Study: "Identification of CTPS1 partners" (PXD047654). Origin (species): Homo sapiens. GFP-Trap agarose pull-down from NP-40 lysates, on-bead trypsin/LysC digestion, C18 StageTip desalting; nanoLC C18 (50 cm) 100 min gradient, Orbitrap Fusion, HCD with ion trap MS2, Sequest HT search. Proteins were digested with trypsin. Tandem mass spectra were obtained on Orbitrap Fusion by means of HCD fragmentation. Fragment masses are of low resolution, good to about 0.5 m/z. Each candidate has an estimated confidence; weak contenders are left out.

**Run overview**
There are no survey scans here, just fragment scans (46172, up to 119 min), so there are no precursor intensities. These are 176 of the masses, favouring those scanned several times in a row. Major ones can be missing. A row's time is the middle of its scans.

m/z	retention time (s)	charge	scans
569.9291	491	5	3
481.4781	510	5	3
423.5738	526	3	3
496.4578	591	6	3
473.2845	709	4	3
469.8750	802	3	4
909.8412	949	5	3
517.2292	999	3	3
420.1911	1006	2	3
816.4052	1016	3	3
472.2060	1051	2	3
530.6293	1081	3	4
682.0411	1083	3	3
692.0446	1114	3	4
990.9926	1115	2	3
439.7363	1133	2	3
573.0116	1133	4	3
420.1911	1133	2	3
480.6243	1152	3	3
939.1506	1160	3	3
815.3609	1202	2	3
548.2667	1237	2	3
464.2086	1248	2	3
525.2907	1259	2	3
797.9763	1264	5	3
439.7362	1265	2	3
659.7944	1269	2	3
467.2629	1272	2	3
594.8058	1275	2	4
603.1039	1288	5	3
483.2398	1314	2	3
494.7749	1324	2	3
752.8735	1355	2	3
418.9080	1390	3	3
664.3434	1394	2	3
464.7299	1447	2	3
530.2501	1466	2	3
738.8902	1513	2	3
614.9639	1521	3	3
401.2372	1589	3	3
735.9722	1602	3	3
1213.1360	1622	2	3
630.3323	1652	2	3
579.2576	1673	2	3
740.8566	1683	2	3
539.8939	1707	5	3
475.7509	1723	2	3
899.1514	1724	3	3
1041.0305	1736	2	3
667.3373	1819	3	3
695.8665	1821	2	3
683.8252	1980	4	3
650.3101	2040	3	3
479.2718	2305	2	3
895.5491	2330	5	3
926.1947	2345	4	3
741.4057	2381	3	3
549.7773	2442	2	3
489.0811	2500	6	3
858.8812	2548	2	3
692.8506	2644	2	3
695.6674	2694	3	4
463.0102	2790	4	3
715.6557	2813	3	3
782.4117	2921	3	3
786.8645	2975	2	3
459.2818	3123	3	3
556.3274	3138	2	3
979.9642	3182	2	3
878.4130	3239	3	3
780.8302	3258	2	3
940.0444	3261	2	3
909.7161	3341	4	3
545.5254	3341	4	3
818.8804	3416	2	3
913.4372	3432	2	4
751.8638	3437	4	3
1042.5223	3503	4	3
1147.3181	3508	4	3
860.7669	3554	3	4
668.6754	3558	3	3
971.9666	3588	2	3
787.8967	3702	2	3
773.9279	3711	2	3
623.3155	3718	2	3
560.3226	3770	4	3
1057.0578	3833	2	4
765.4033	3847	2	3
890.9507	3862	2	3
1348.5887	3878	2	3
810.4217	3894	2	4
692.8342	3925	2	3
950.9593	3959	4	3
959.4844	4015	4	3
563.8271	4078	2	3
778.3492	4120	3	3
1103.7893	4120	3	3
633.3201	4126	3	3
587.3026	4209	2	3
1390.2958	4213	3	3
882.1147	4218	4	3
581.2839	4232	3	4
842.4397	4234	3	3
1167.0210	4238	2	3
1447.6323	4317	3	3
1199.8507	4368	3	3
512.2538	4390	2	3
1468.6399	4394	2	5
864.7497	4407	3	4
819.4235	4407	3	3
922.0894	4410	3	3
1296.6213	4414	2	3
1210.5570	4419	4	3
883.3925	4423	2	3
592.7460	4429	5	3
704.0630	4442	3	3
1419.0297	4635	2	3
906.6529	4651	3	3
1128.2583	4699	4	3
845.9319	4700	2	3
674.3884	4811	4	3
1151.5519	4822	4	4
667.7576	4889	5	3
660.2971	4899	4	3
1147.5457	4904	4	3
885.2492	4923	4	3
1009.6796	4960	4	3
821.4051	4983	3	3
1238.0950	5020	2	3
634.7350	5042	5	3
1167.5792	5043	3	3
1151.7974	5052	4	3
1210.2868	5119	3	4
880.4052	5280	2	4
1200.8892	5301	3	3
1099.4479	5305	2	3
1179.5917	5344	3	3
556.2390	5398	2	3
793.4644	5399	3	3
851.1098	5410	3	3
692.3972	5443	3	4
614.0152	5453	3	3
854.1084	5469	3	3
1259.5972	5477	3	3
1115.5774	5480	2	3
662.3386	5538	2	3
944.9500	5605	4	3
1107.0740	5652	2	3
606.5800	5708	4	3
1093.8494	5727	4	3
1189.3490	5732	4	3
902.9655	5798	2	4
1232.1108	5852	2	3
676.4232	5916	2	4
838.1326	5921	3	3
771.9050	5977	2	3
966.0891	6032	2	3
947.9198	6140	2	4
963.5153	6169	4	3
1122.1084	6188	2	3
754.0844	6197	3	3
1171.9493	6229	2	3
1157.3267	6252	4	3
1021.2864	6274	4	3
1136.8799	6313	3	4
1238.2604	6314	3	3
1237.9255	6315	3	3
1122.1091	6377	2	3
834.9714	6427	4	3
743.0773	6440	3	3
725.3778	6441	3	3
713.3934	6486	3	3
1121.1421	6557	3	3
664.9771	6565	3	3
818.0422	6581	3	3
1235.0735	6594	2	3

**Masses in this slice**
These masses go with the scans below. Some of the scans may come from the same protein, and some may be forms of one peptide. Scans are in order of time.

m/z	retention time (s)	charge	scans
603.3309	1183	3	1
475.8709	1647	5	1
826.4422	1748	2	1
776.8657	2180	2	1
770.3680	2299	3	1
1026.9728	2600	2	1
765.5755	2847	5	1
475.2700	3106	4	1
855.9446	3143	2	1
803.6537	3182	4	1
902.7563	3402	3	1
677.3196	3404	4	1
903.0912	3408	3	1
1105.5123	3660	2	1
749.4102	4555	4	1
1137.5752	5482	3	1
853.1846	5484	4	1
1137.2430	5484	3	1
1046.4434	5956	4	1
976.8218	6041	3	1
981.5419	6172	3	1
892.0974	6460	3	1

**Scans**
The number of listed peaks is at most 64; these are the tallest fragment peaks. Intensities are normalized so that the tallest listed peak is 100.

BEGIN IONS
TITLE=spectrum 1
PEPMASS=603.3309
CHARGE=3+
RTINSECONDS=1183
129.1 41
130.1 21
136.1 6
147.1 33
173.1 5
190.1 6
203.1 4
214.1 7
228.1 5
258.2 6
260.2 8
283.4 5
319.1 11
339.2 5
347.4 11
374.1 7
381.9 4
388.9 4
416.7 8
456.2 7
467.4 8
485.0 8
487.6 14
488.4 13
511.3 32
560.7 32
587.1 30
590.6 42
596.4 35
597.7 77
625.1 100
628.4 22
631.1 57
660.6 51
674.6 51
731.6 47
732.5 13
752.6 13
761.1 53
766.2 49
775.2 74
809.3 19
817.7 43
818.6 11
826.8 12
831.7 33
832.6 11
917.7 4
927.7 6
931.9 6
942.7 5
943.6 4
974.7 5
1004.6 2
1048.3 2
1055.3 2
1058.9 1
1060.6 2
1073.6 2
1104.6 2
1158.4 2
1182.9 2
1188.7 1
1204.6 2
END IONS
Peak assignments: {"y1+ +K": 147.1, "y2+ +I": 260.2, "y3+ +S": 347.4, "y12+": 1188.7, "y16++": 826.8, "b2+ +RG": 214.1, "b6++": 339.2, "b10++": 511.3, "b12++ +VQ": 625.1, "b13++ +V": 674.6, "b14++ +N": 731.6, "b15++ +S": 775.2, "b16++ +I": 831.7, "b10-NH3+": 1004.6, "b15-H2O++": 766.2, "a1+ or y1-H2O+": 129.1, "b11++ or y5+": 560.7, "precursor-H2O+++": 597.7, "imm(Y)": 136.1}
Sequences that fit: {"RGSYRGGSISVQVNSIK": "high"}
From: Nucleolar and coiled-body phosphoprotein 1 (NOLC1, Q14978)

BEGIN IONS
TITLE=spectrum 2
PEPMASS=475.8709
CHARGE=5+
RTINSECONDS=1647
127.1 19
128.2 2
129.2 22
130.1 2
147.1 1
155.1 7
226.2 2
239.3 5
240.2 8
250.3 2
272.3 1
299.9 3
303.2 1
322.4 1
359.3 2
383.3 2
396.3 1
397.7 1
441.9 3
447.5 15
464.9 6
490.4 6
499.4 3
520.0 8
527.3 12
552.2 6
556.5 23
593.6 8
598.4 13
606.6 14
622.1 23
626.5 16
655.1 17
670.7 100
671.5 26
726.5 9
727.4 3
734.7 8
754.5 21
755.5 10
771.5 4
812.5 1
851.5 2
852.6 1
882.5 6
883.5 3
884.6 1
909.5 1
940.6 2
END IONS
Peak assignments: no assignments
Sequences that fit: unknown

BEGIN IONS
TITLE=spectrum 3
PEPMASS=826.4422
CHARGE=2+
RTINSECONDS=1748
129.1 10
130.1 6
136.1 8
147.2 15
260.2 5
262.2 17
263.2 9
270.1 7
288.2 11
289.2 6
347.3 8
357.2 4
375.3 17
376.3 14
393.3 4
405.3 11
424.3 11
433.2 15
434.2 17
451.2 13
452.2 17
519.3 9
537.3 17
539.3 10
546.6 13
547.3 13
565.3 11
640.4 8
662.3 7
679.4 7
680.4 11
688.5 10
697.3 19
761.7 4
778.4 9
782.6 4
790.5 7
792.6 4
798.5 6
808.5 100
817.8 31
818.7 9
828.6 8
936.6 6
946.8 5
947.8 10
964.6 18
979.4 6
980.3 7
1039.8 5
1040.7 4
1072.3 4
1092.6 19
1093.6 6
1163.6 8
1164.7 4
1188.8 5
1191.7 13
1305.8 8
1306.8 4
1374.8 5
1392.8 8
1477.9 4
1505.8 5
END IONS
Compared with scan 1, this peptide measures about 156.10 Da lighter. Shared peaks include scan 1's y1+, y2+, y3+ and y12+.
Peak assignments: {"y1+ +K": 147.2, "y2+ +I": 260.2, "y3+ +S": 347.3, "y6+ +QVN": 688.5, "y12+": 1188.8, "b8+": 778.4, "b10+ +SV": 964.6, "b11+ +Q": 1092.6, "b12+ +V": 1191.7, "b13+ +N": 1305.8, "b14+ +S": 1392.8, "b15+ +I": 1505.8, "y1-H2O+": 129.1, "b14-H2O+": 1374.8, "a10+": 936.6, "a12+": 1163.6, "a15+": 1477.9, "precursor-H2O++": 817.8, "imm(Y)": 136.1, "b11+ 13C": 1093.6, "b13+ 13C": 1306.8}
Sequences that fit: {"GSYRGGSISVQVNSIK": "high"}
From: Nucleolar and coiled-body phosphoprotein 1 (NOLC1, Q14978)

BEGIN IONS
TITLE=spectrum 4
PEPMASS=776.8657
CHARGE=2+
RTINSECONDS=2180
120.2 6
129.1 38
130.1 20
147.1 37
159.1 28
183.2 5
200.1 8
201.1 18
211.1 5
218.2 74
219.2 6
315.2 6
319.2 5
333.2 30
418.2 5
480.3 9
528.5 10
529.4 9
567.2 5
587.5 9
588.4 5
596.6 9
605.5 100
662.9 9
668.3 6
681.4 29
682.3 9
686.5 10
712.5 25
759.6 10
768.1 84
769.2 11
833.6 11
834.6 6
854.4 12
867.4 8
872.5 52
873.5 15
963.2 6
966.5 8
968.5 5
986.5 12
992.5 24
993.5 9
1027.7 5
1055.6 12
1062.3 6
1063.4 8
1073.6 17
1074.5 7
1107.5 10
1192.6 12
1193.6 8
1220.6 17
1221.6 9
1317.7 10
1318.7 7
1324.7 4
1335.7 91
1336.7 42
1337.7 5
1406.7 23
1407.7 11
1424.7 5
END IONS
Peak assignments: {"y1+ +K": 147.1, "y2+ +A": 218.2, "y3+ +D": 333.2, "y4+ +F": 480.3, "y5+ +S": 567.2, "y6+ +N": 681.4, "y8+ +AD": 867.4, "y9+ +V": 966.5, "y11++ +SR": 605.5, "y12+ +D": 1324.7, "y12++": 662.9, "y13++ +V": 712.5, "b5+": 587.5, "b6+ +V": 686.5, "b8+ +AD": 872.5, "b9+ +N": 986.5, "b10+ +S": 1073.6, "b11+ +F": 1220.6, "b12+ +D": 1335.7, "b13+ +A": 1406.7, "y1-H2O+": 129.1, "y2-H2O+": 200.1, "y3-H2O+": 315.2, "b2-H2O+": 211.1, "b6-H2O+": 668.3, "b8-H2O+": 854.4, "b9-H2O+": 968.5, "b10-H2O+": 1055.6, "b12-H2O+": 1317.7, "a2+ or y2-NH3+": 201.1, "y11-NH3+ or a11+": 1192.6, "precursor-H2O++": 768.1, "imm(F)": 120.2, "y6+ 13C": 682.3, "b8+ 13C": 873.5, "b10+ 13C": 1074.5, "b11+ 13C": 1221.6, "b12+ 13C": 1336.7, "b13+ 13C": 1407.7}
Sequences that fit: {"EVDSRVADNSFDAK": "high"}
From: Nucleolar and coiled-body phosphoprotein 1 (NOLC1, Q14978)

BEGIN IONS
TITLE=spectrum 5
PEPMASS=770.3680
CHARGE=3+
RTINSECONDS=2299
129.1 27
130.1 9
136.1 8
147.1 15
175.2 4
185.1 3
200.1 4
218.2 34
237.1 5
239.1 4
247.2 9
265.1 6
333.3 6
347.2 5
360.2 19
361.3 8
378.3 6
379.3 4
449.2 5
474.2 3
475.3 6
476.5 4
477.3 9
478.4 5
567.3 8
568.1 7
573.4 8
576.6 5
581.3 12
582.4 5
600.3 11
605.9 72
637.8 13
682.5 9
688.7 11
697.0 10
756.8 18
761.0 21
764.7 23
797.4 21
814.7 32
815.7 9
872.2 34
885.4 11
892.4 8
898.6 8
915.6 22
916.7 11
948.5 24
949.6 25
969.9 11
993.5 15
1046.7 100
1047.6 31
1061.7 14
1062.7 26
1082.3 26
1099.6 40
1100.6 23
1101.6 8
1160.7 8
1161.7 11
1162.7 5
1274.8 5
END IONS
Compared with scan 4, this peptide measures about 756.37 Da heavier. The peaks in common include scan 4's y1+, y2+, y3+, y5+ and y11++.
Peak assignments: {"y1+ +K": 147.1, "y2+ +A": 218.2, "y3+ +D": 333.3, "y5+ +SF": 567.3, "y6+ +N(deam)": 682.5, "y7+ +D": 797.4, "y11++": 605.9, "y16++": 898.6, "b7+": 885.4, "b9+ +VD": 1099.6, "b13++": 756.8, "b14++ +D": 814.7, "b15++ +N(deam)": 872.2, "b16++ +S": 915.6, "b18++ +FD": 1046.7, "b19++ +A": 1082.3, "y9-H2O+": 949.6, "b2-NH3+": 239.1, "precursor-H2O+++": 764.7, "b9+ 13C": 1100.6}
Sequences that fit: {"VREEEIEVDSRVADN(deam)SFDAK": "high"}
From: Nucleolar and coiled-body phosphoprotein 1 (NOLC1, Q14978)

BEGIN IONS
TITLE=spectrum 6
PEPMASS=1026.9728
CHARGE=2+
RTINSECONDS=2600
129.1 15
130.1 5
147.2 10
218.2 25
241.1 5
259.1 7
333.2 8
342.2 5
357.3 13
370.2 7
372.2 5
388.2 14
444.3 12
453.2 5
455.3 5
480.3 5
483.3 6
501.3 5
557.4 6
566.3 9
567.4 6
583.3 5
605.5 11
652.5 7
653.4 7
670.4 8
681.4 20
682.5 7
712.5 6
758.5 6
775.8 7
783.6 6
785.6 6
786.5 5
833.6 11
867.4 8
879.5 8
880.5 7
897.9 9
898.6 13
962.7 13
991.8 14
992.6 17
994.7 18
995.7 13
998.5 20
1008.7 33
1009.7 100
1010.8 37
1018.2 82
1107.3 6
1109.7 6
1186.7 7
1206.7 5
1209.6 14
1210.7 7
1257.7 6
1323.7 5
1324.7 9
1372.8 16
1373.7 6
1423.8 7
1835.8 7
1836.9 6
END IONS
Against scan 4, this peptide measures about 500.21 Da heavier. Shared peaks include scan 4's y2+, y3+, y4+, y5+, y6+, y8+, y11++ and y12+. Moved by the same mass, divided by the ion's charge: scan 4's b6+ to 1186.7 (b10+ here), b8+ to 1372.8 (b12+ here), b12+ to 1835.8 (b16+ here), y13++ to 962.7 (y17++ here).
Peak assignments: {"y1+ +K": 147.2, "y2+ +A": 218.2, "y3+ +D": 333.2, "y4+ +F": 480.3, "y5+ +S": 567.4, "y6+ +N": 681.4, "y8+ +AD": 867.4, "y11+ +SRV": 1209.6, "y11++": 605.5, "y12+ +D": 1324.7, "y13+ +V": 1423.8, "y15++ +IE": 833.6, "y16++ +E": 897.9, "y17++ +E": 962.7, "b2+ +EE": 259.1, "b3+ +E": 388.2, "b4+ +I": 501.3, "b10+": 1186.7, "b11+ +A": 1257.7, "b12+ +D": 1372.8, "b16+": 1835.8, "y1-H2O+": 129.1, "b2-H2O+": 241.1, "b3-H2O+": 370.2, "b4-H2O+": 483.3, "precursor-H2O++": 1018.2, "y6+ 13C": 682.5, "y11+ 13C": 1210.7, "b12+ 13C": 1373.7, "b16+ 13C": 1836.9}
Sequences that fit: {"EEEIEVDSRVADNSFDAK": "high"}
From: Nucleolar and coiled-body phosphoprotein 1 (NOLC1, Q14978)

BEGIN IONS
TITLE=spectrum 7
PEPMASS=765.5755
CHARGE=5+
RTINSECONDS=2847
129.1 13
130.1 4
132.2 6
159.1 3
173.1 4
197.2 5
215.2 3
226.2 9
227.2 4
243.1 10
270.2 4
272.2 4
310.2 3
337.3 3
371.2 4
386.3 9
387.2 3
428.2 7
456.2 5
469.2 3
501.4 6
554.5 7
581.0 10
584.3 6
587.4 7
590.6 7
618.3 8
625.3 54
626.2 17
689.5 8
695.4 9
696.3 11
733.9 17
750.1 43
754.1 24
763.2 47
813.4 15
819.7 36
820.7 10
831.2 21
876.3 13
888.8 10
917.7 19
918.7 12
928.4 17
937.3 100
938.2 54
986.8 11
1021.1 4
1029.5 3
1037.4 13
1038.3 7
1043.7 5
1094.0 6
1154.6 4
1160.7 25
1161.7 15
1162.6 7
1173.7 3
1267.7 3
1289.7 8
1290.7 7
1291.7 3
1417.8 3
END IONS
Peak assignments: {"y2+ +PR": 272.2, "y3+ +N": 386.3, "y4+ +D": 501.4, "y10+": 1160.7, "y10++": 581.0, "y11+ +E": 1289.7, "y12+ +K": 1417.8, "y14++ +GW": 831.2, "y16++ +PD": 937.3, "y16+++": 625.3, "y17++ +V": 986.8, "y18++ +T": 1037.4, "b2+ +NQ": 243.1, "b3+ +K": 371.2, "b13++": 763.2, "b14++ +L": 819.7, "b2-NH3+": 226.2, "a2+": 215.2, "b15++ or y23-H2O+++": 876.3, "y15++ or b23+++": 888.8, "y16-H2O++ or y16-NH3++": 928.4, "imm(W)": 159.1, "y3+ 13C": 387.2, "y10+ 13C": 1161.7, "y11+ 13C": 1290.7}
Sequences that fit: {"NQKPKPENQ(deam)DESELLTVPDGWKEPAFSKEDNPR": "very low", "NQKPKPEN(deam)QDESELLTVPDGWKEPAFSKEDNPR": "very low"}
The doubt is over which residue is modified.
From: KRR1 small subunit processome component homolog (KRR1, Q13601), if the peptide is right

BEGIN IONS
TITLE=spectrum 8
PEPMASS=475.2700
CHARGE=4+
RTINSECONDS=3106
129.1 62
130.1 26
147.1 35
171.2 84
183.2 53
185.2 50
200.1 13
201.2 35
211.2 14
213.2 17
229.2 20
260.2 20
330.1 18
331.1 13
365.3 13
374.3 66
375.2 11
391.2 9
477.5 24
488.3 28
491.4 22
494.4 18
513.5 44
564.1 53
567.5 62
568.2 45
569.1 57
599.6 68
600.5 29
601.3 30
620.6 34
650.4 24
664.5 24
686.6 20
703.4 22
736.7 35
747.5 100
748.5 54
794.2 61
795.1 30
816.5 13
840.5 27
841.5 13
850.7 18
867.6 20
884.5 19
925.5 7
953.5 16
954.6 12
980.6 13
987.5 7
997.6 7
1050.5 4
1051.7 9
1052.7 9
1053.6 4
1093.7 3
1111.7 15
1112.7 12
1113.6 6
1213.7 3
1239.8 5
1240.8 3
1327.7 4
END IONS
Peak assignments: {"y1+ +K": 147.1, "y2+ +I": 260.2, "y3+ +N": 374.3, "y5+ +IY": 650.4, "y6+ +P": 747.5, "y7+ +H": 884.5, "y8+ +I": 997.6, "y9+ +N": 1111.7, "y10+ +K": 1239.8, "y10++": 620.6, "y12++ +TM": 736.7, "y12+++": 491.4, "y13++ +D": 794.2, "y14++ +L": 850.7, "y1-H2O+": 129.1, "y8-NH3+": 980.6, "a2+": 171.2, "y14+++ or b10-H2O++": 567.5, "b15-H2O++ or y7-NH3+": 867.6, "y3+ 13C": 375.2, "y6+ 13C": 748.5, "y9+ 13C": 1112.7, "y10+ 13C": 1240.8}
Sequences that fit: {"VVLDTMKNIHPIYNIK": "high"}
From: KRR1 small subunit processome component homolog (KRR1, Q13601)

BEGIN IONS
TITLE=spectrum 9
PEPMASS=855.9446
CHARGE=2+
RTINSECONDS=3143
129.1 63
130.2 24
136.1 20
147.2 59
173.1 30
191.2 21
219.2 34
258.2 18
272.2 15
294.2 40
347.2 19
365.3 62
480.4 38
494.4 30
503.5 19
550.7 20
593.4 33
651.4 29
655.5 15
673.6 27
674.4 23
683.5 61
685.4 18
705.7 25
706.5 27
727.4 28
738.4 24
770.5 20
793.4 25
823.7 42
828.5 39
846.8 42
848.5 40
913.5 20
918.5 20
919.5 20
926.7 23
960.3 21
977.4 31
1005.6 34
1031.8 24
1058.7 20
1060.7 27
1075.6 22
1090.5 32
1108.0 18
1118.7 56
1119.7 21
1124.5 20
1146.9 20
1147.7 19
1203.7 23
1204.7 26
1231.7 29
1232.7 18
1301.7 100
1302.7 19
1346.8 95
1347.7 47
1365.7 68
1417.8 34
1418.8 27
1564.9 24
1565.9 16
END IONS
Peak assignments: {"y1+ +K": 147.2, "y2+ +F": 294.2, "y3+ +A": 365.3, "y4+ +D": 480.4, "y5+ +I": 593.4, "y6+ +I": 706.5, "y7+ +S": 793.4, "b2+ +TA": 173.1, "b3+ +V": 272.2, "b9+": 918.5, "b10+ +S": 1005.6, "b10++": 503.5, "b11+ +I": 1118.7, "b12+ +I": 1231.7, "b13+ +D": 1346.8, "b14+ +A": 1417.8, "b15+ +F": 1564.9, "y1-H2O+": 129.1, "y3-H2O+": 347.2, "b7-H2O+": 655.5, "a12+": 1203.7, "precursor-H2O++": 846.8, "b11+ 13C": 1119.7, "b12+ 13C": 1232.7, "b13+ 13C": 1347.7, "b14+ 13C": 1418.8, "b15+ 13C": 1565.9}
Sequences that fit: {"TAVSASRNMSIIDAFK": "high"}
From: Double-strand break repair protein MRE11 (MRE11, P49959)

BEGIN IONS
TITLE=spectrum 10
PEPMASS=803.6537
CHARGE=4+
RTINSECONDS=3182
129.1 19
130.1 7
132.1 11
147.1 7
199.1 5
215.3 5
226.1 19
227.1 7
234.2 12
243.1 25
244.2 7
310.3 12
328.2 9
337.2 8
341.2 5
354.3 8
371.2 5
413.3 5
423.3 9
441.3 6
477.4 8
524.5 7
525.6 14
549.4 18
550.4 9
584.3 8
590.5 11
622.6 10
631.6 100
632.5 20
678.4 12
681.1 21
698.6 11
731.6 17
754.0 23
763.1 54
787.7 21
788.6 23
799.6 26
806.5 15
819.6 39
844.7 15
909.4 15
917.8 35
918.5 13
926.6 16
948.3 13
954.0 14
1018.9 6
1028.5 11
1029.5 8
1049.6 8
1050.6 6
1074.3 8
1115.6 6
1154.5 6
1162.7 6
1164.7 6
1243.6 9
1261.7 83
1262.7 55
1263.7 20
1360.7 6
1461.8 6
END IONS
Peak assignments: {"y1+ +K": 147.1, "y2+ +S": 234.2, "y5+ +PAF": 549.4, "y6+ +E": 678.4, "y7+ +K": 806.5, "y9+ +GW": 1049.6, "y9++": 525.6, "y10+ +D": 1164.7, "y11+ +P": 1261.7, "y11++": 631.6, "y12+ +V": 1360.7, "y12++": 681.1, "y13+ +T": 1461.8, "y13++": 731.6, "y14++ +L": 787.7, "y15++ +L": 844.7, "y16++ +E": 909.4, "b2+ +NQ": 243.1, "b3+ +K": 371.2, "b10++": 590.5, "b12++ +ES": 698.6, "b13++ +E": 763.1, "b14++ +L": 819.6, "b16++ +LT": 926.6, "y1-H2O+": 129.1, "y11-H2O+": 1243.6, "b2-NH3+": 226.1, "b3-NH3+": 354.3, "b10-NH3+": 1162.7, "b16-H2O++": 917.8, "a2+": 215.3, "precursor-H2O++++": 799.6, "y9+ 13C": 1050.6, "y11+ 13C": 1262.7}
Sequences that fit: {"NQKPKPENQDESELLTVPDGWKEPAFSK": "high"}
From: KRR1 small subunit processome component homolog (KRR1, Q13601)

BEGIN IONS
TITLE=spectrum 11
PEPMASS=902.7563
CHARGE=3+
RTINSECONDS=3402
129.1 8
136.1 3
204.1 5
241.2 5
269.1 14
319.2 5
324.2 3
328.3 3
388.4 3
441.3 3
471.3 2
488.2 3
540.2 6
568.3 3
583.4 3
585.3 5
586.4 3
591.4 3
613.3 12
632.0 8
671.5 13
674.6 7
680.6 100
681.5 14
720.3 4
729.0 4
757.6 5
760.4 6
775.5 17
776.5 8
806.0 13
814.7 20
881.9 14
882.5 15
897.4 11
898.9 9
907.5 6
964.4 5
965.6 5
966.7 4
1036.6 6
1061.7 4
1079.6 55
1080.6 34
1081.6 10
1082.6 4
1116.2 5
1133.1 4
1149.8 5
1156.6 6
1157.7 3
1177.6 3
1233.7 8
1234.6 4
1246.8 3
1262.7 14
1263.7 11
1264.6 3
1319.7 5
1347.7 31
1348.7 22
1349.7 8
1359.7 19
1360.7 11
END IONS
Peak assignments: {"y2+ +GK": 204.1, "y3+ +D": 319.2, "y6+ +GSK": 591.4, "y8+ +PS": 775.5, "y8++": 388.4, "y10+ +FN": 1036.6, "y11++ +E": 583.4, "y12+ +P": 1262.7, "y12++": 632.0, "y13+ +P": 1359.7, "y13++": 680.6, "y16++ +PGN": 814.7, "b3+ +NGR": 328.3, "b4+ +L": 441.3, "b6+ +GD": 613.3, "b7+ +F": 760.4, "b8+ +F": 907.5, "b9+ +G": 964.4, "b10+ +D": 1079.6, "b12+ +PG": 1233.7, "b13+ +N": 1347.7, "b13++": 674.6, "y1-H2O+": 129.1, "y13-H2O++": 671.5, "y8+ 13C": 776.5, "b10+ 13C": 1080.6, "b12+ 13C": 1234.6, "y12+ 13C": 1263.7, "b13+ 13C": 1348.7, "y13+ 13C": 1360.7}
Sequences that fit: {"NGRLGDFFGDPGNPPEFNPSGSKDGK": "high"}
From: General transcription factor IIH subunit 3 (GTF2H3, Q13889)

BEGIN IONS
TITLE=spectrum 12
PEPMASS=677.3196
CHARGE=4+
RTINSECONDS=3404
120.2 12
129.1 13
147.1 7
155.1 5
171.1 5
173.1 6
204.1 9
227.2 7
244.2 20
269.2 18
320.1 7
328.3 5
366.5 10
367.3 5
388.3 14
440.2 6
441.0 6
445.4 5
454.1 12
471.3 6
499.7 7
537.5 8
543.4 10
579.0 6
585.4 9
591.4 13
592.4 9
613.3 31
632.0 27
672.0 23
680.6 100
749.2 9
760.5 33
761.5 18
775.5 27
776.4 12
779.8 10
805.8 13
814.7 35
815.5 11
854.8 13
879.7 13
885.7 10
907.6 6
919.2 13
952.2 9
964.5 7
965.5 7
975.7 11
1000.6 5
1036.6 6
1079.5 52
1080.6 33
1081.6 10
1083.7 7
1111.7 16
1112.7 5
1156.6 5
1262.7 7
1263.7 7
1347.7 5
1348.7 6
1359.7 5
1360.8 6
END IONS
The same neutral mass as scan 11, at another charge and at about the same time. Shared peaks include that scan's y8+, y8++, y10+, y12+, y12++, y13+, y13++ and y16++.
Peak assignments: {"y1+ +K": 147.1, "y2+ +G": 204.1, "y6+": 591.4, "y8+ +PS": 775.5, "y8++": 388.3, "y10+ +FN": 1036.6, "y12+ +PE": 1262.7, "y12++": 632.0, "y13+ +P": 1359.7, "y13++": 680.6, "y16++ +PGN": 814.7, "y16+++": 543.4, "b3+ +NGR": 328.3, "b6+ +LGD": 613.3, "b7+ +F": 760.5, "b8+ +F": 907.6, "b9+ +G": 964.5, "b10+ +D": 1079.5, "b13+ +PGN": 1347.7, "y1-H2O+": 129.1, "b2-NH3+": 155.1, "a6+": 585.4, "y13+++ or b8++": 454.1, "imm(F)": 120.2, "b7+ 13C": 761.5, "y8+ 13C": 776.4, "b10+ 13C": 1080.6, "y12+ 13C": 1263.7}
Sequences that fit: {"NGRLGDFFGDPGNPPEFNPSGSKDGK": "high"}
From: General transcription factor IIH subunit 3 (GTF2H3, Q13889)

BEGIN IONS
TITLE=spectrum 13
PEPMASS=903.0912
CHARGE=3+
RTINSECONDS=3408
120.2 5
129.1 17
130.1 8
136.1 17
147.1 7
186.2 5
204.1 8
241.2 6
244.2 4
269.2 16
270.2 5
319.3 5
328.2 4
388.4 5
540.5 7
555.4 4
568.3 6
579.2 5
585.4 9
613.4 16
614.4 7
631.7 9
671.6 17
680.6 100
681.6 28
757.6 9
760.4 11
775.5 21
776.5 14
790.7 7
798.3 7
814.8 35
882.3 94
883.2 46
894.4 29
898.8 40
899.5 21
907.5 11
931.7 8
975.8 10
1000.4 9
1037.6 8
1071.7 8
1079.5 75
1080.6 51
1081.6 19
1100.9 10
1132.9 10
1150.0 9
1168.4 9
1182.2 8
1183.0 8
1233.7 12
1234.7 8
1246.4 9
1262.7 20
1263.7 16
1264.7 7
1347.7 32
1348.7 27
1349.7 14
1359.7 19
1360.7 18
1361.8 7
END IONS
Peak assignments: {"y1+ +K": 147.1, "y2+ +G": 204.1, "y3+ +D": 319.3, "y8+": 775.5, "y8++": 388.4, "y12+": 1262.7, "y13+ +P": 1359.7, "y13++": 680.6, "y16++ +PGN": 814.8, "b3+ +NGR": 328.2, "b6+ +LGD": 613.4, "b7+ +F": 760.4, "b8+ +F": 907.5, "b10+ +GD": 1079.5, "b10++": 540.5, "b12+ +PG": 1233.7, "b13+ +N": 1347.7, "y1-H2O+": 129.1, "y2-H2O+": 186.2, "y13-H2O++": 671.6, "a6+": 585.4, "imm(F)": 120.2, "b6+ 13C": 614.4, "b10+ 13C": 1080.6, "b12+ 13C": 1234.7, "y12+ 13C": 1263.7, "b13+ 13C": 1348.7, "y13+ 13C": 1360.7}
Sequences that fit: {"NGRLGDFFGDPGNPPEFNPSGSKDGK picked at isotope +1": "fairly high"}
From: General transcription factor IIH subunit 3 (GTF2H3, Q13889)

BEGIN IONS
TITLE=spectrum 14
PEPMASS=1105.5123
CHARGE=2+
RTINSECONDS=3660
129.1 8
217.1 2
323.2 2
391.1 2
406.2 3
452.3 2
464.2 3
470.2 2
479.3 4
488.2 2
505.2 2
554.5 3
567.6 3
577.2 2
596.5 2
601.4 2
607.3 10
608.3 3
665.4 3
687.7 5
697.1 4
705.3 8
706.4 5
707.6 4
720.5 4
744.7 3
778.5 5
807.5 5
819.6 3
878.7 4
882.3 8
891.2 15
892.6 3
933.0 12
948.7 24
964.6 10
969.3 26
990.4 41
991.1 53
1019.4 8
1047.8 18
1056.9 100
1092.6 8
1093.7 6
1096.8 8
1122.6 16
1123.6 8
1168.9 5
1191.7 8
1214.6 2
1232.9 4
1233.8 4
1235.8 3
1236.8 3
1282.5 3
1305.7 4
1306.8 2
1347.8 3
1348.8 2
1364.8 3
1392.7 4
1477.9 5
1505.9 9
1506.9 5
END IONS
Relative to scan 3, this peptide measures about 558.14 Da heavier. Recurring here: that scan's b8+, b10+, b11+, b12+, b13+, b14+ and b15+. Moved by the same mass: scan 3's y1+ to 705.3 (y5+ here).
Peak assignments: {"y4+": 577.2, "y5+ +K": 705.3, "y8+ +NSI": 1019.4, "b4+": 464.2, "b7+ +GGS": 665.4, "b8+ +I": 778.5, "b10+ +SV": 964.6, "b11+ +Q": 1092.6, "b12+ +V": 1191.7, "b13+ +N": 1305.7, "b14+ +S": 1392.7, "b15+ +I": 1505.9, "b17++ +KF": 891.2, "b18++ +D": 948.7, "y2-H3PO4+": 217.1, "y4-H3PO4+": 479.3, "y5-H3PO4+": 607.3, "y6-H3PO4+": 720.5, "y7-H3PO4+": 807.5, "b17-H2O++": 882.3, "a14+": 1364.8, "a15+": 1477.9, "precursor-H3PO4++": 1056.9, "precursor-H2O++": 1096.8, "y5-H3PO4+ 13C": 608.3, "b11+ 13C": 1093.7, "b13+ 13C": 1306.8, "b15+ 13C": 1506.9}
Sequences that fit: {"GSYRGGSISVQVNSIKFDS(ph)E": "fairly high"}
From: Nucleolar and coiled-body phosphoprotein 1 (NOLC1, Q14978)

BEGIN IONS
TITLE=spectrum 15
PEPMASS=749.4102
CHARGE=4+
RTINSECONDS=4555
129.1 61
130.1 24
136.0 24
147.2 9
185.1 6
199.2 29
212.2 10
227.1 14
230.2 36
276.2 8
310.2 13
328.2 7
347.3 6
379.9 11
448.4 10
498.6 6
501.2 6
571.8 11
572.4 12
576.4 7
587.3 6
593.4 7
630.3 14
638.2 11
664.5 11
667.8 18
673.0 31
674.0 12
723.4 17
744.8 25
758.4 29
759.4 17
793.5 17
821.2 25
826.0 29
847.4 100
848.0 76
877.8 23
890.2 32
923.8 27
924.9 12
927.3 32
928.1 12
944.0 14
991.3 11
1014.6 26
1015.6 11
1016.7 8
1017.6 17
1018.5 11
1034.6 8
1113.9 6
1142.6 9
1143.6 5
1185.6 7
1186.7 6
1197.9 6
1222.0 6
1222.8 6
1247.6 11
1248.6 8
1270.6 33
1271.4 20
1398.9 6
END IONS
Peak assignments: {"y1+ +K": 147.2, "y2+ +E": 276.2, "y3+ +A": 347.3, "y4+ +T": 448.4, "y5+ +Q": 576.4, "y6+ +F": 723.4, "y8+ +QY": 1014.6, "y9+ +K": 1142.6, "y17++": 1034.6, "y19++ +GT": 1113.9, "y21++ +SE": 1222.0, "y22++ +P": 1270.6, "y22+++": 847.4, "y23+++ +K": 890.2, "y24+++ +T": 923.8, "b2+ +LI": 227.1, "b3+ +T": 328.2, "b15++": 821.2, "b18++ +LVK": 991.3, "b20+++ +QY": 758.4, "y1-H2O+": 129.1, "b3-H2O+": 310.2, "a2+": 199.2, "y9++ or b11++": 571.8, "b17++ or y15++": 927.3, "imm(Y)": 136.0, "y8+ 13C": 1015.6, "y9+ 13C": 1143.6}
Sequences that fit: {"LITKPSEGTTLRVEDLVKQYFQTAEK": "high"}
From: Double-strand break repair protein MRE11 (MRE11, P49959)

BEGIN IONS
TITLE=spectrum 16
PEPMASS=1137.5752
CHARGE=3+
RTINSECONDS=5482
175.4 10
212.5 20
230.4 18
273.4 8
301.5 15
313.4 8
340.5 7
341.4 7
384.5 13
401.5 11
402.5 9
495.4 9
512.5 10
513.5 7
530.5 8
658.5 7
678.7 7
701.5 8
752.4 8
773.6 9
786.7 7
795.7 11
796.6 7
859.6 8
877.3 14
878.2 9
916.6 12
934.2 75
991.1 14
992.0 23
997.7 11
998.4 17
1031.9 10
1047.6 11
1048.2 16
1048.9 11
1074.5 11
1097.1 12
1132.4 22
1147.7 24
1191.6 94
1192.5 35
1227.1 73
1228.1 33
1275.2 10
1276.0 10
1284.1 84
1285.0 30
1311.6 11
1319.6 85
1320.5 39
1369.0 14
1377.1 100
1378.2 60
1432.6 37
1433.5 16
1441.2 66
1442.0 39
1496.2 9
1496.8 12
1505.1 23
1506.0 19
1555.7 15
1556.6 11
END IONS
Peak assignments: {"y11++": 678.7, "y12++ +F": 752.4, "y15++ +IYS": 934.2, "y16++ +D": 992.0, "y17++ +L": 1048.2, "y20++ +SSL": 1191.6, "y21++ +A": 1227.1, "y22++ +N": 1284.1, "y23++ +A": 1319.6, "y24++ +D": 1377.1, "y25++ +Q": 1441.2, "y26++ +Q": 1505.1, "y27++ +T": 1555.7, "b6+": 530.5, "b7+ +Q": 658.5, "y22-H2O++": 1275.2}
Sequences that fit: {"ATGATQQDANASSLLDIYSFWLN(deam)RSAKVPER": "fairly high"}
From: a variant or close relative of Nucleolar and coiled-body phosphoprotein 1 (NOLC1, Q14978)

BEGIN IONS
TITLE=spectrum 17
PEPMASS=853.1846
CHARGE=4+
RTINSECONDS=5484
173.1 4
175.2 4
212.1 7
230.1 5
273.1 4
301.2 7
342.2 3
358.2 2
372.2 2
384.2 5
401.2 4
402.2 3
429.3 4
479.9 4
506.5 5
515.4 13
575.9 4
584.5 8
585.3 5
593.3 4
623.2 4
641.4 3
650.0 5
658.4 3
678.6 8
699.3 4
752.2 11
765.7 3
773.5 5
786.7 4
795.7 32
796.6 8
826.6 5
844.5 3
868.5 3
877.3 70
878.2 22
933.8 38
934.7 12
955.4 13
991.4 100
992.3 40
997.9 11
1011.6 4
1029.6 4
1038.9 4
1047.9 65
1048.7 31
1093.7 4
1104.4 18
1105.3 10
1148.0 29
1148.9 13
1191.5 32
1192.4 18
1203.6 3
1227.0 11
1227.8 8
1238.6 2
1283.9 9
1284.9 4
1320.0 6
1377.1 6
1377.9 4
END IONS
Compared with scan 16, the neutral mass is about 0.99 Da lighter. The peaks in common include that scan's y11++, y12++, y15++, y17++, y20++, y21++, y22++ and y24++.
Peak assignments: {"y1+ +R": 175.2, "y3+ +PE": 401.2, "y6+ +AKV": 699.3, "y10++": 585.3, "y11++ +W": 678.6, "y12++ +F": 752.2, "y13++ +S": 795.7, "y14++ +Y": 877.3, "y15++ +I": 933.8, "y16++ +D": 991.4, "y17++ +L": 1047.9, "y18++ +L": 1104.4, "y19++ +S": 1148.0, "y20++ +S": 1191.5, "y21++ +A": 1227.0, "y22++ +N": 1283.9, "y24++ +DA": 1377.1, "b2+ +AT": 173.1, "b3+ +G": 230.1, "b4+ +A": 301.2, "b7+ +TQQ": 658.4, "b9+ +DA": 844.5, "b11+ +NA": 1029.6, "b11++": 515.4, "b13+ +SS": 1203.6, "b3-H2O+": 212.1, "b11-H2O+": 1011.6}
Sequences that fit: {"ATGATQQDANASSLLDIYSFWLNRSAKVPER": "high"}
From: a variant or close relative of Nucleolar and coiled-body phosphoprotein 1 (NOLC1, Q14978)

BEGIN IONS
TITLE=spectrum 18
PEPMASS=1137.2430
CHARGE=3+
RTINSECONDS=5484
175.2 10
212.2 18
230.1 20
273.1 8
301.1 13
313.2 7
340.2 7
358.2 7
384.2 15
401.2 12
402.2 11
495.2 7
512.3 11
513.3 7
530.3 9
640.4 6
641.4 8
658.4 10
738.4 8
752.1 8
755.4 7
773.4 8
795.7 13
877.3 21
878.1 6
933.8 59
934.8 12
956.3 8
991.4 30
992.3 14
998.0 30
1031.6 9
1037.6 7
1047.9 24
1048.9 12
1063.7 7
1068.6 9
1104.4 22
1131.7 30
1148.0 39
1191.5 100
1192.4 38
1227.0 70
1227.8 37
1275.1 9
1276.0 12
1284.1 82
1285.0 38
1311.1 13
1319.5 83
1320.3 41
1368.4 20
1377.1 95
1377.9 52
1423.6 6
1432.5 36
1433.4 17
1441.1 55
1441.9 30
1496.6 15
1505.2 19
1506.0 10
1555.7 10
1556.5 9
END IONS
The same neutral mass as scan 17, at another charge and at about the same time. The peaks in common include scan 17's y16++, y17++, y18++, y19++, y20++, y21++, y22++ and y24++.
Peak assignments: {"y1+ +R": 175.2, "y3+ +PE": 401.2, "y12++": 752.1, "y13++ +S": 795.7, "y14++ +Y": 877.3, "y15++ +I": 933.8, "y16++ +D": 991.4, "y17++ +L": 1047.9, "y18++ +L": 1104.4, "y19++ +S": 1148.0, "y20++ +S": 1191.5, "y21++ +A": 1227.0, "y22++ +N": 1284.1, "y23++ +A": 1319.5, "y24++ +D": 1377.1, "y25++ +Q": 1441.1, "y27++ +TQ": 1555.7, "b3+ +ATG": 230.1, "b4+ +A": 301.1, "b6+ +TQ": 530.3, "b7+ +Q": 658.4, "b8+ +D": 773.4, "b3-H2O+": 212.2, "b6-H2O+": 512.3, "b7-H2O+": 640.4, "b7-NH3+": 641.4, "b8-H2O+": 755.4, "a4+": 273.1, "b5-H2O+ or y3-NH3+": 384.2, "b28++ or y26++": 1505.2, "precursor-H2O+++": 1131.7}
Sequences that fit: {"ATGATQQDANASSLLDIYSFWLNRSAKVPER": "high"}
From: a variant or close relative of Nucleolar and coiled-body phosphoprotein 1 (NOLC1, Q14978)

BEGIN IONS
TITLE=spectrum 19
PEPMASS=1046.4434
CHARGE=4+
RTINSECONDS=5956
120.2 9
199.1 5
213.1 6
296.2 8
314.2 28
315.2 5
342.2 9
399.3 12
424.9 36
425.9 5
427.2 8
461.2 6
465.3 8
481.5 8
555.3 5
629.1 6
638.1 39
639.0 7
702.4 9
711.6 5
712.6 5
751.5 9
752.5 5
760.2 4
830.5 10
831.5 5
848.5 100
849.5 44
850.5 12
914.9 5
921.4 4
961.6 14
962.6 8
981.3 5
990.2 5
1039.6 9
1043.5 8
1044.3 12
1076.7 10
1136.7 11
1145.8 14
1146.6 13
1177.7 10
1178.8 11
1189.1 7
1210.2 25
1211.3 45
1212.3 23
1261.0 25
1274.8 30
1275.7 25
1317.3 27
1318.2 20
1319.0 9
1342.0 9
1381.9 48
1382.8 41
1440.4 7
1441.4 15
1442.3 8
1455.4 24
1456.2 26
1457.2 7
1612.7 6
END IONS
Peak assignments: {"y9+": 1178.8, "y14++": 848.5, "y21++": 1261.0, "y25++": 1455.4, "b2+ +TP": 199.1, "b11+": 1145.8, "b12+ +E": 1274.8, "b12++": 638.1, "imm(F)": 120.2, "b12+ 13C": 1275.7}
Sequences that fit: {"TPTPLM(ox)ANDSTETSEAGEEEEDHEGDSENKERM(ox)PFIQ": "fairly high"}
From: Synaptic vesicle membrane protein VAT-1 homolog-like (VAT1L, Q9HCJ6)

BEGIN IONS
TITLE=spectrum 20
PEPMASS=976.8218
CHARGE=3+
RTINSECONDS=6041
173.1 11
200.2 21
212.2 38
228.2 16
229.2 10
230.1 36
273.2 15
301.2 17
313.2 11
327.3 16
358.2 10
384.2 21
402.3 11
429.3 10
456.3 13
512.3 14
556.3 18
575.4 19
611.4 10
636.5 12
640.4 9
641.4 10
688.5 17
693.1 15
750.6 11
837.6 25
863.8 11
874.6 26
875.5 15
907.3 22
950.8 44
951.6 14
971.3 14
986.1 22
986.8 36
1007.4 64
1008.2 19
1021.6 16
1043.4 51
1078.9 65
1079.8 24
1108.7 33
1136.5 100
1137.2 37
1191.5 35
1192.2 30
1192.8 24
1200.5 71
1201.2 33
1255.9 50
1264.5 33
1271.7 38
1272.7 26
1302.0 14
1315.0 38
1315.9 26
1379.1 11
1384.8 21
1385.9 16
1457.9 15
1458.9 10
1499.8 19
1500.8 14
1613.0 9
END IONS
Compared with scan 18, this peptide measures about 481.26 Da lighter. Recurring here: scan 18's b3+ and b4+. Moved by the same mass, divided by the ion's charge: that scan's y14++ to 636.5 (y10++ here), y15++ to 693.1 (y11++ here), y16++ to 750.6 (y12++ here), y18++ to 863.8 (y14++ here), y19++ to 907.3 (y15++ here).
Peak assignments: {"y5+": 575.4, "y6+ +L": 688.5, "y7+ +W": 874.6, "y8+ +F": 1021.6, "y9+ +S": 1108.7, "y10+ +Y": 1271.7, "y10++": 636.5, "y11+ +I": 1384.8, "y11++": 693.1, "y12+ +D": 1499.8, "y12++": 750.6, "y13+ +L": 1613.0, "y14++ +L": 863.8, "y15++ +S": 907.3, "y16++ +S": 950.8, "y17++ +A": 986.1, "y18++ +N": 1043.4, "y19++ +A": 1078.9, "y20++ +D": 1136.5, "y21++ +Q": 1200.5, "y22++ +Q": 1264.5, "y23++ +T": 1315.0, "y25++ +GA": 1379.1, "b2+ +AT": 173.1, "b3+ +G": 230.1, "b4+ +A": 301.2, "b5+ +T": 402.3, "y2-H2O+": 200.2, "b3-H2O+": 212.2, "b5-H2O+": 384.2, "b6-H2O+": 512.3, "b7-H2O+": 640.4, "b7-NH3+": 641.4, "a4+": 273.2, "precursor-H2O+++": 971.3, "y7+ 13C": 875.5, "y10+ 13C": 1272.7, "y11+ 13C": 1385.9, "y12+ 13C": 1500.8}
Sequences that fit: {"ATGATQQDANASSLLDIYSFWLNRSAK": "high"}
From: a variant or close relative of Nucleolar and coiled-body phosphoprotein 1 (NOLC1, Q14978)

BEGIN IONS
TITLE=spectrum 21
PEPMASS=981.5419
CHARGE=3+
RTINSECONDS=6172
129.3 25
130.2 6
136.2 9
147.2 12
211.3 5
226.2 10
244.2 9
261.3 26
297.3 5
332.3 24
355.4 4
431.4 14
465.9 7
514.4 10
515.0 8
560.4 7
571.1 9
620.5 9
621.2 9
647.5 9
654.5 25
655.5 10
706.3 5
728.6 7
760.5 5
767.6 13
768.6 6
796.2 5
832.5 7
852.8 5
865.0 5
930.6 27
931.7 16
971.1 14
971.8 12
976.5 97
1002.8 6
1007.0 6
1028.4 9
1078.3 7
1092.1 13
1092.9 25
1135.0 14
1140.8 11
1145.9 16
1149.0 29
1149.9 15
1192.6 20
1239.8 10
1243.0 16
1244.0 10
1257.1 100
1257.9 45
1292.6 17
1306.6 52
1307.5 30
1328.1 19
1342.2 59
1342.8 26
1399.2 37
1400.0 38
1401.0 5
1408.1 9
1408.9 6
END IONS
Peak assignments: {"y1+ +K": 147.2, "y2+ +N": 261.3, "y3+ +A": 332.3, "y4+ +V": 431.4, "y5+ +E": 560.4, "y6+ +S": 647.5, "y7+ +L": 760.5, "y9+ +NQ": 1002.8, "y14++": 796.2, "y15++ +L": 852.8, "y18++ +PLV": 1007.0, "b3+ +RVV": 355.4, "b6+ +PSD": 654.5, "b8+ +LY": 930.6, "b8++": 465.9, "b9++ +P": 514.4, "b10+ +L": 1140.8, "b10++": 571.1, "b11+ +V": 1239.8, "b11++": 620.5, "b17++": 971.1, "b18++ +N": 1028.4, "b19++ +Q": 1092.1, "b19+++": 728.6, "b20++ +L": 1149.0, "b21++ +S": 1192.6, "b22++ +E": 1257.1, "b23++ +V": 1306.6, "b24++ +A": 1342.2, "b25++ +N": 1399.2, "y2-NH3+": 244.2, "a1+ or y1-H2O+": 129.3, "b7+ or y13++": 767.6, "imm(Y)": 136.2, "b6+ 13C": 655.5, "b8+ 13C": 931.7}
Sequences that fit: {"RVVPSDLYPLVLGFLRDNQLSEVANK": "high"}
From: Nucleolar and coiled-body phosphoprotein 1 (NOLC1, Q14978)

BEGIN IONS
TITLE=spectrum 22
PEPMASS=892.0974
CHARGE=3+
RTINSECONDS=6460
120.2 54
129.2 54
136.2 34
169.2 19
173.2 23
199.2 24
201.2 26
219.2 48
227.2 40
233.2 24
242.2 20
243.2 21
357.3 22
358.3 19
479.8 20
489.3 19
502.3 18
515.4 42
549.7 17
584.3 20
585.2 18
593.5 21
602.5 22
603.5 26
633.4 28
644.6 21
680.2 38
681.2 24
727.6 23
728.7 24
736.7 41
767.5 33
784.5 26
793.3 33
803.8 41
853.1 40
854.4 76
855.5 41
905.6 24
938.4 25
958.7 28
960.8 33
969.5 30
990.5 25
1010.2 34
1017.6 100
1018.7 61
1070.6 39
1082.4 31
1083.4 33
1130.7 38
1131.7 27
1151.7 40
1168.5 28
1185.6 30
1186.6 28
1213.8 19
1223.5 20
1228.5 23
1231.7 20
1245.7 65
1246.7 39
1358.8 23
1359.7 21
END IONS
Peak assignments: {"y5+": 767.5, "y6+ +S": 854.4, "y7+ +Y": 1017.6, "y8+ +I": 1130.7, "y9+ +D": 1245.7, "y10+ +L": 1358.8, "y10++": 680.2, "y11++ +L": 736.7, "y21++": 1223.5, "b2+ +AT": 173.2, "b10++": 479.8, "b13++ +ASS": 602.5, "b13-H2O+": 1185.6, "b13-H2O++": 593.5, "a6+": 502.3, "imm(F)": 120.2, "imm(Y)": 136.2, "y6+ 13C": 855.5, "y7+ 13C": 1018.7, "y8+ 13C": 1131.7, "b13-H2O+ 13C": 1186.6, "y9+ 13C": 1246.7, "y10+ 13C": 1359.7}
Sequences that fit: {"ATGATQQDANASSLLDIYSFW(diox)LNR": "very low"}
From: a variant or close relative of Nucleolar and coiled-body phosphoprotein 1 (NOLC1, Q14978), if the peptide is right

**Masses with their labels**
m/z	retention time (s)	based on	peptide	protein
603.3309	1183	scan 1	RGSYRGGSISVQVNSIK	NOLC1
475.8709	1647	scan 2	unknown	-
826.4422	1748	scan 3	GSYRGGSISVQVNSIK	NOLC1
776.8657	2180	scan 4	EVDSRVADNSFDAK	NOLC1
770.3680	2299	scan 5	VREEEIEVDSRVADN(deam)SFDAK	NOLC1
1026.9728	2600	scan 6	EEEIEVDSRVADNSFDAK	NOLC1
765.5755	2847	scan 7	NQKPKPENQ(deam)DESELLTVPDGWKEPAFSKEDNPR (only a guess)	KRR1, if the peptide is right
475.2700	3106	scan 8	VVLDTMKNIHPIYNIK	KRR1
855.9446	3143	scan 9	TAVSASRNMSIIDAFK	MRE11
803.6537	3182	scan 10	NQKPKPENQDESELLTVPDGWKEPAFSK	KRR1
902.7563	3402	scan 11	NGRLGDFFGDPGNPPEFNPSGSKDGK	GTF2H3
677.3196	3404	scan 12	NGRLGDFFGDPGNPPEFNPSGSKDGK	GTF2H3
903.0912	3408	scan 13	NGRLGDFFGDPGNPPEFNPSGSKDGK picked at isotope +1	GTF2H3
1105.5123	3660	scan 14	GSYRGGSISVQVNSIKFDS(ph)E	NOLC1
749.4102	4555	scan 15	LITKPSEGTTLRVEDLVKQYFQTAEK	MRE11
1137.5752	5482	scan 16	ATGATQQDANASSLLDIYSFWLN(deam)RSAKVPER	a variant or close relative of NOLC1
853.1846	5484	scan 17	ATGATQQDANASSLLDIYSFWLNRSAKVPER	a variant or close relative of NOLC1
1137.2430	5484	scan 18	ATGATQQDANASSLLDIYSFWLNRSAKVPER	a variant or close relative of NOLC1
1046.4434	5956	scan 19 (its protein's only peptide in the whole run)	TPTPLM(ox)ANDSTETSEAGEEEEDHEGDSENKERM(ox)PFIQ	VAT1L (rests on one peptide)
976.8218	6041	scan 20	ATGATQQDANASSLLDIYSFWLNRSAK	a variant or close relative of NOLC1
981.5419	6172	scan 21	RVVPSDLYPLVLGFLRDNQLSEVANK	NOLC1
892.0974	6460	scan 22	ATGATQQDANASSLLDIYSFW(diox)LNR (only a guess)	a variant or close relative of NOLC1, if the peptide is right

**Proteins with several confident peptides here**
- Scans 1, 3, 4, 5, 6, 14, 16, 17, 18, 20 and 21: 9 peptides of Nucleolar and coiled-body phosphoprotein 1 (NOLC1, Q14978) or of its close relatives. Scan 22 may belong here too.
- Scans 8 and 10: 2 peptides of KRR1 small subunit processome component homolog (KRR1, Q13601). These scans cover residues 20-47 and 205-220 of its 381 residues. Scan 7 may belong here too.
- Scans 9 and 15: 2 peptides of Double-strand break repair protein MRE11 (MRE11, P49959). These scans cover residues 417-442 and 610-625 of its 708 residues.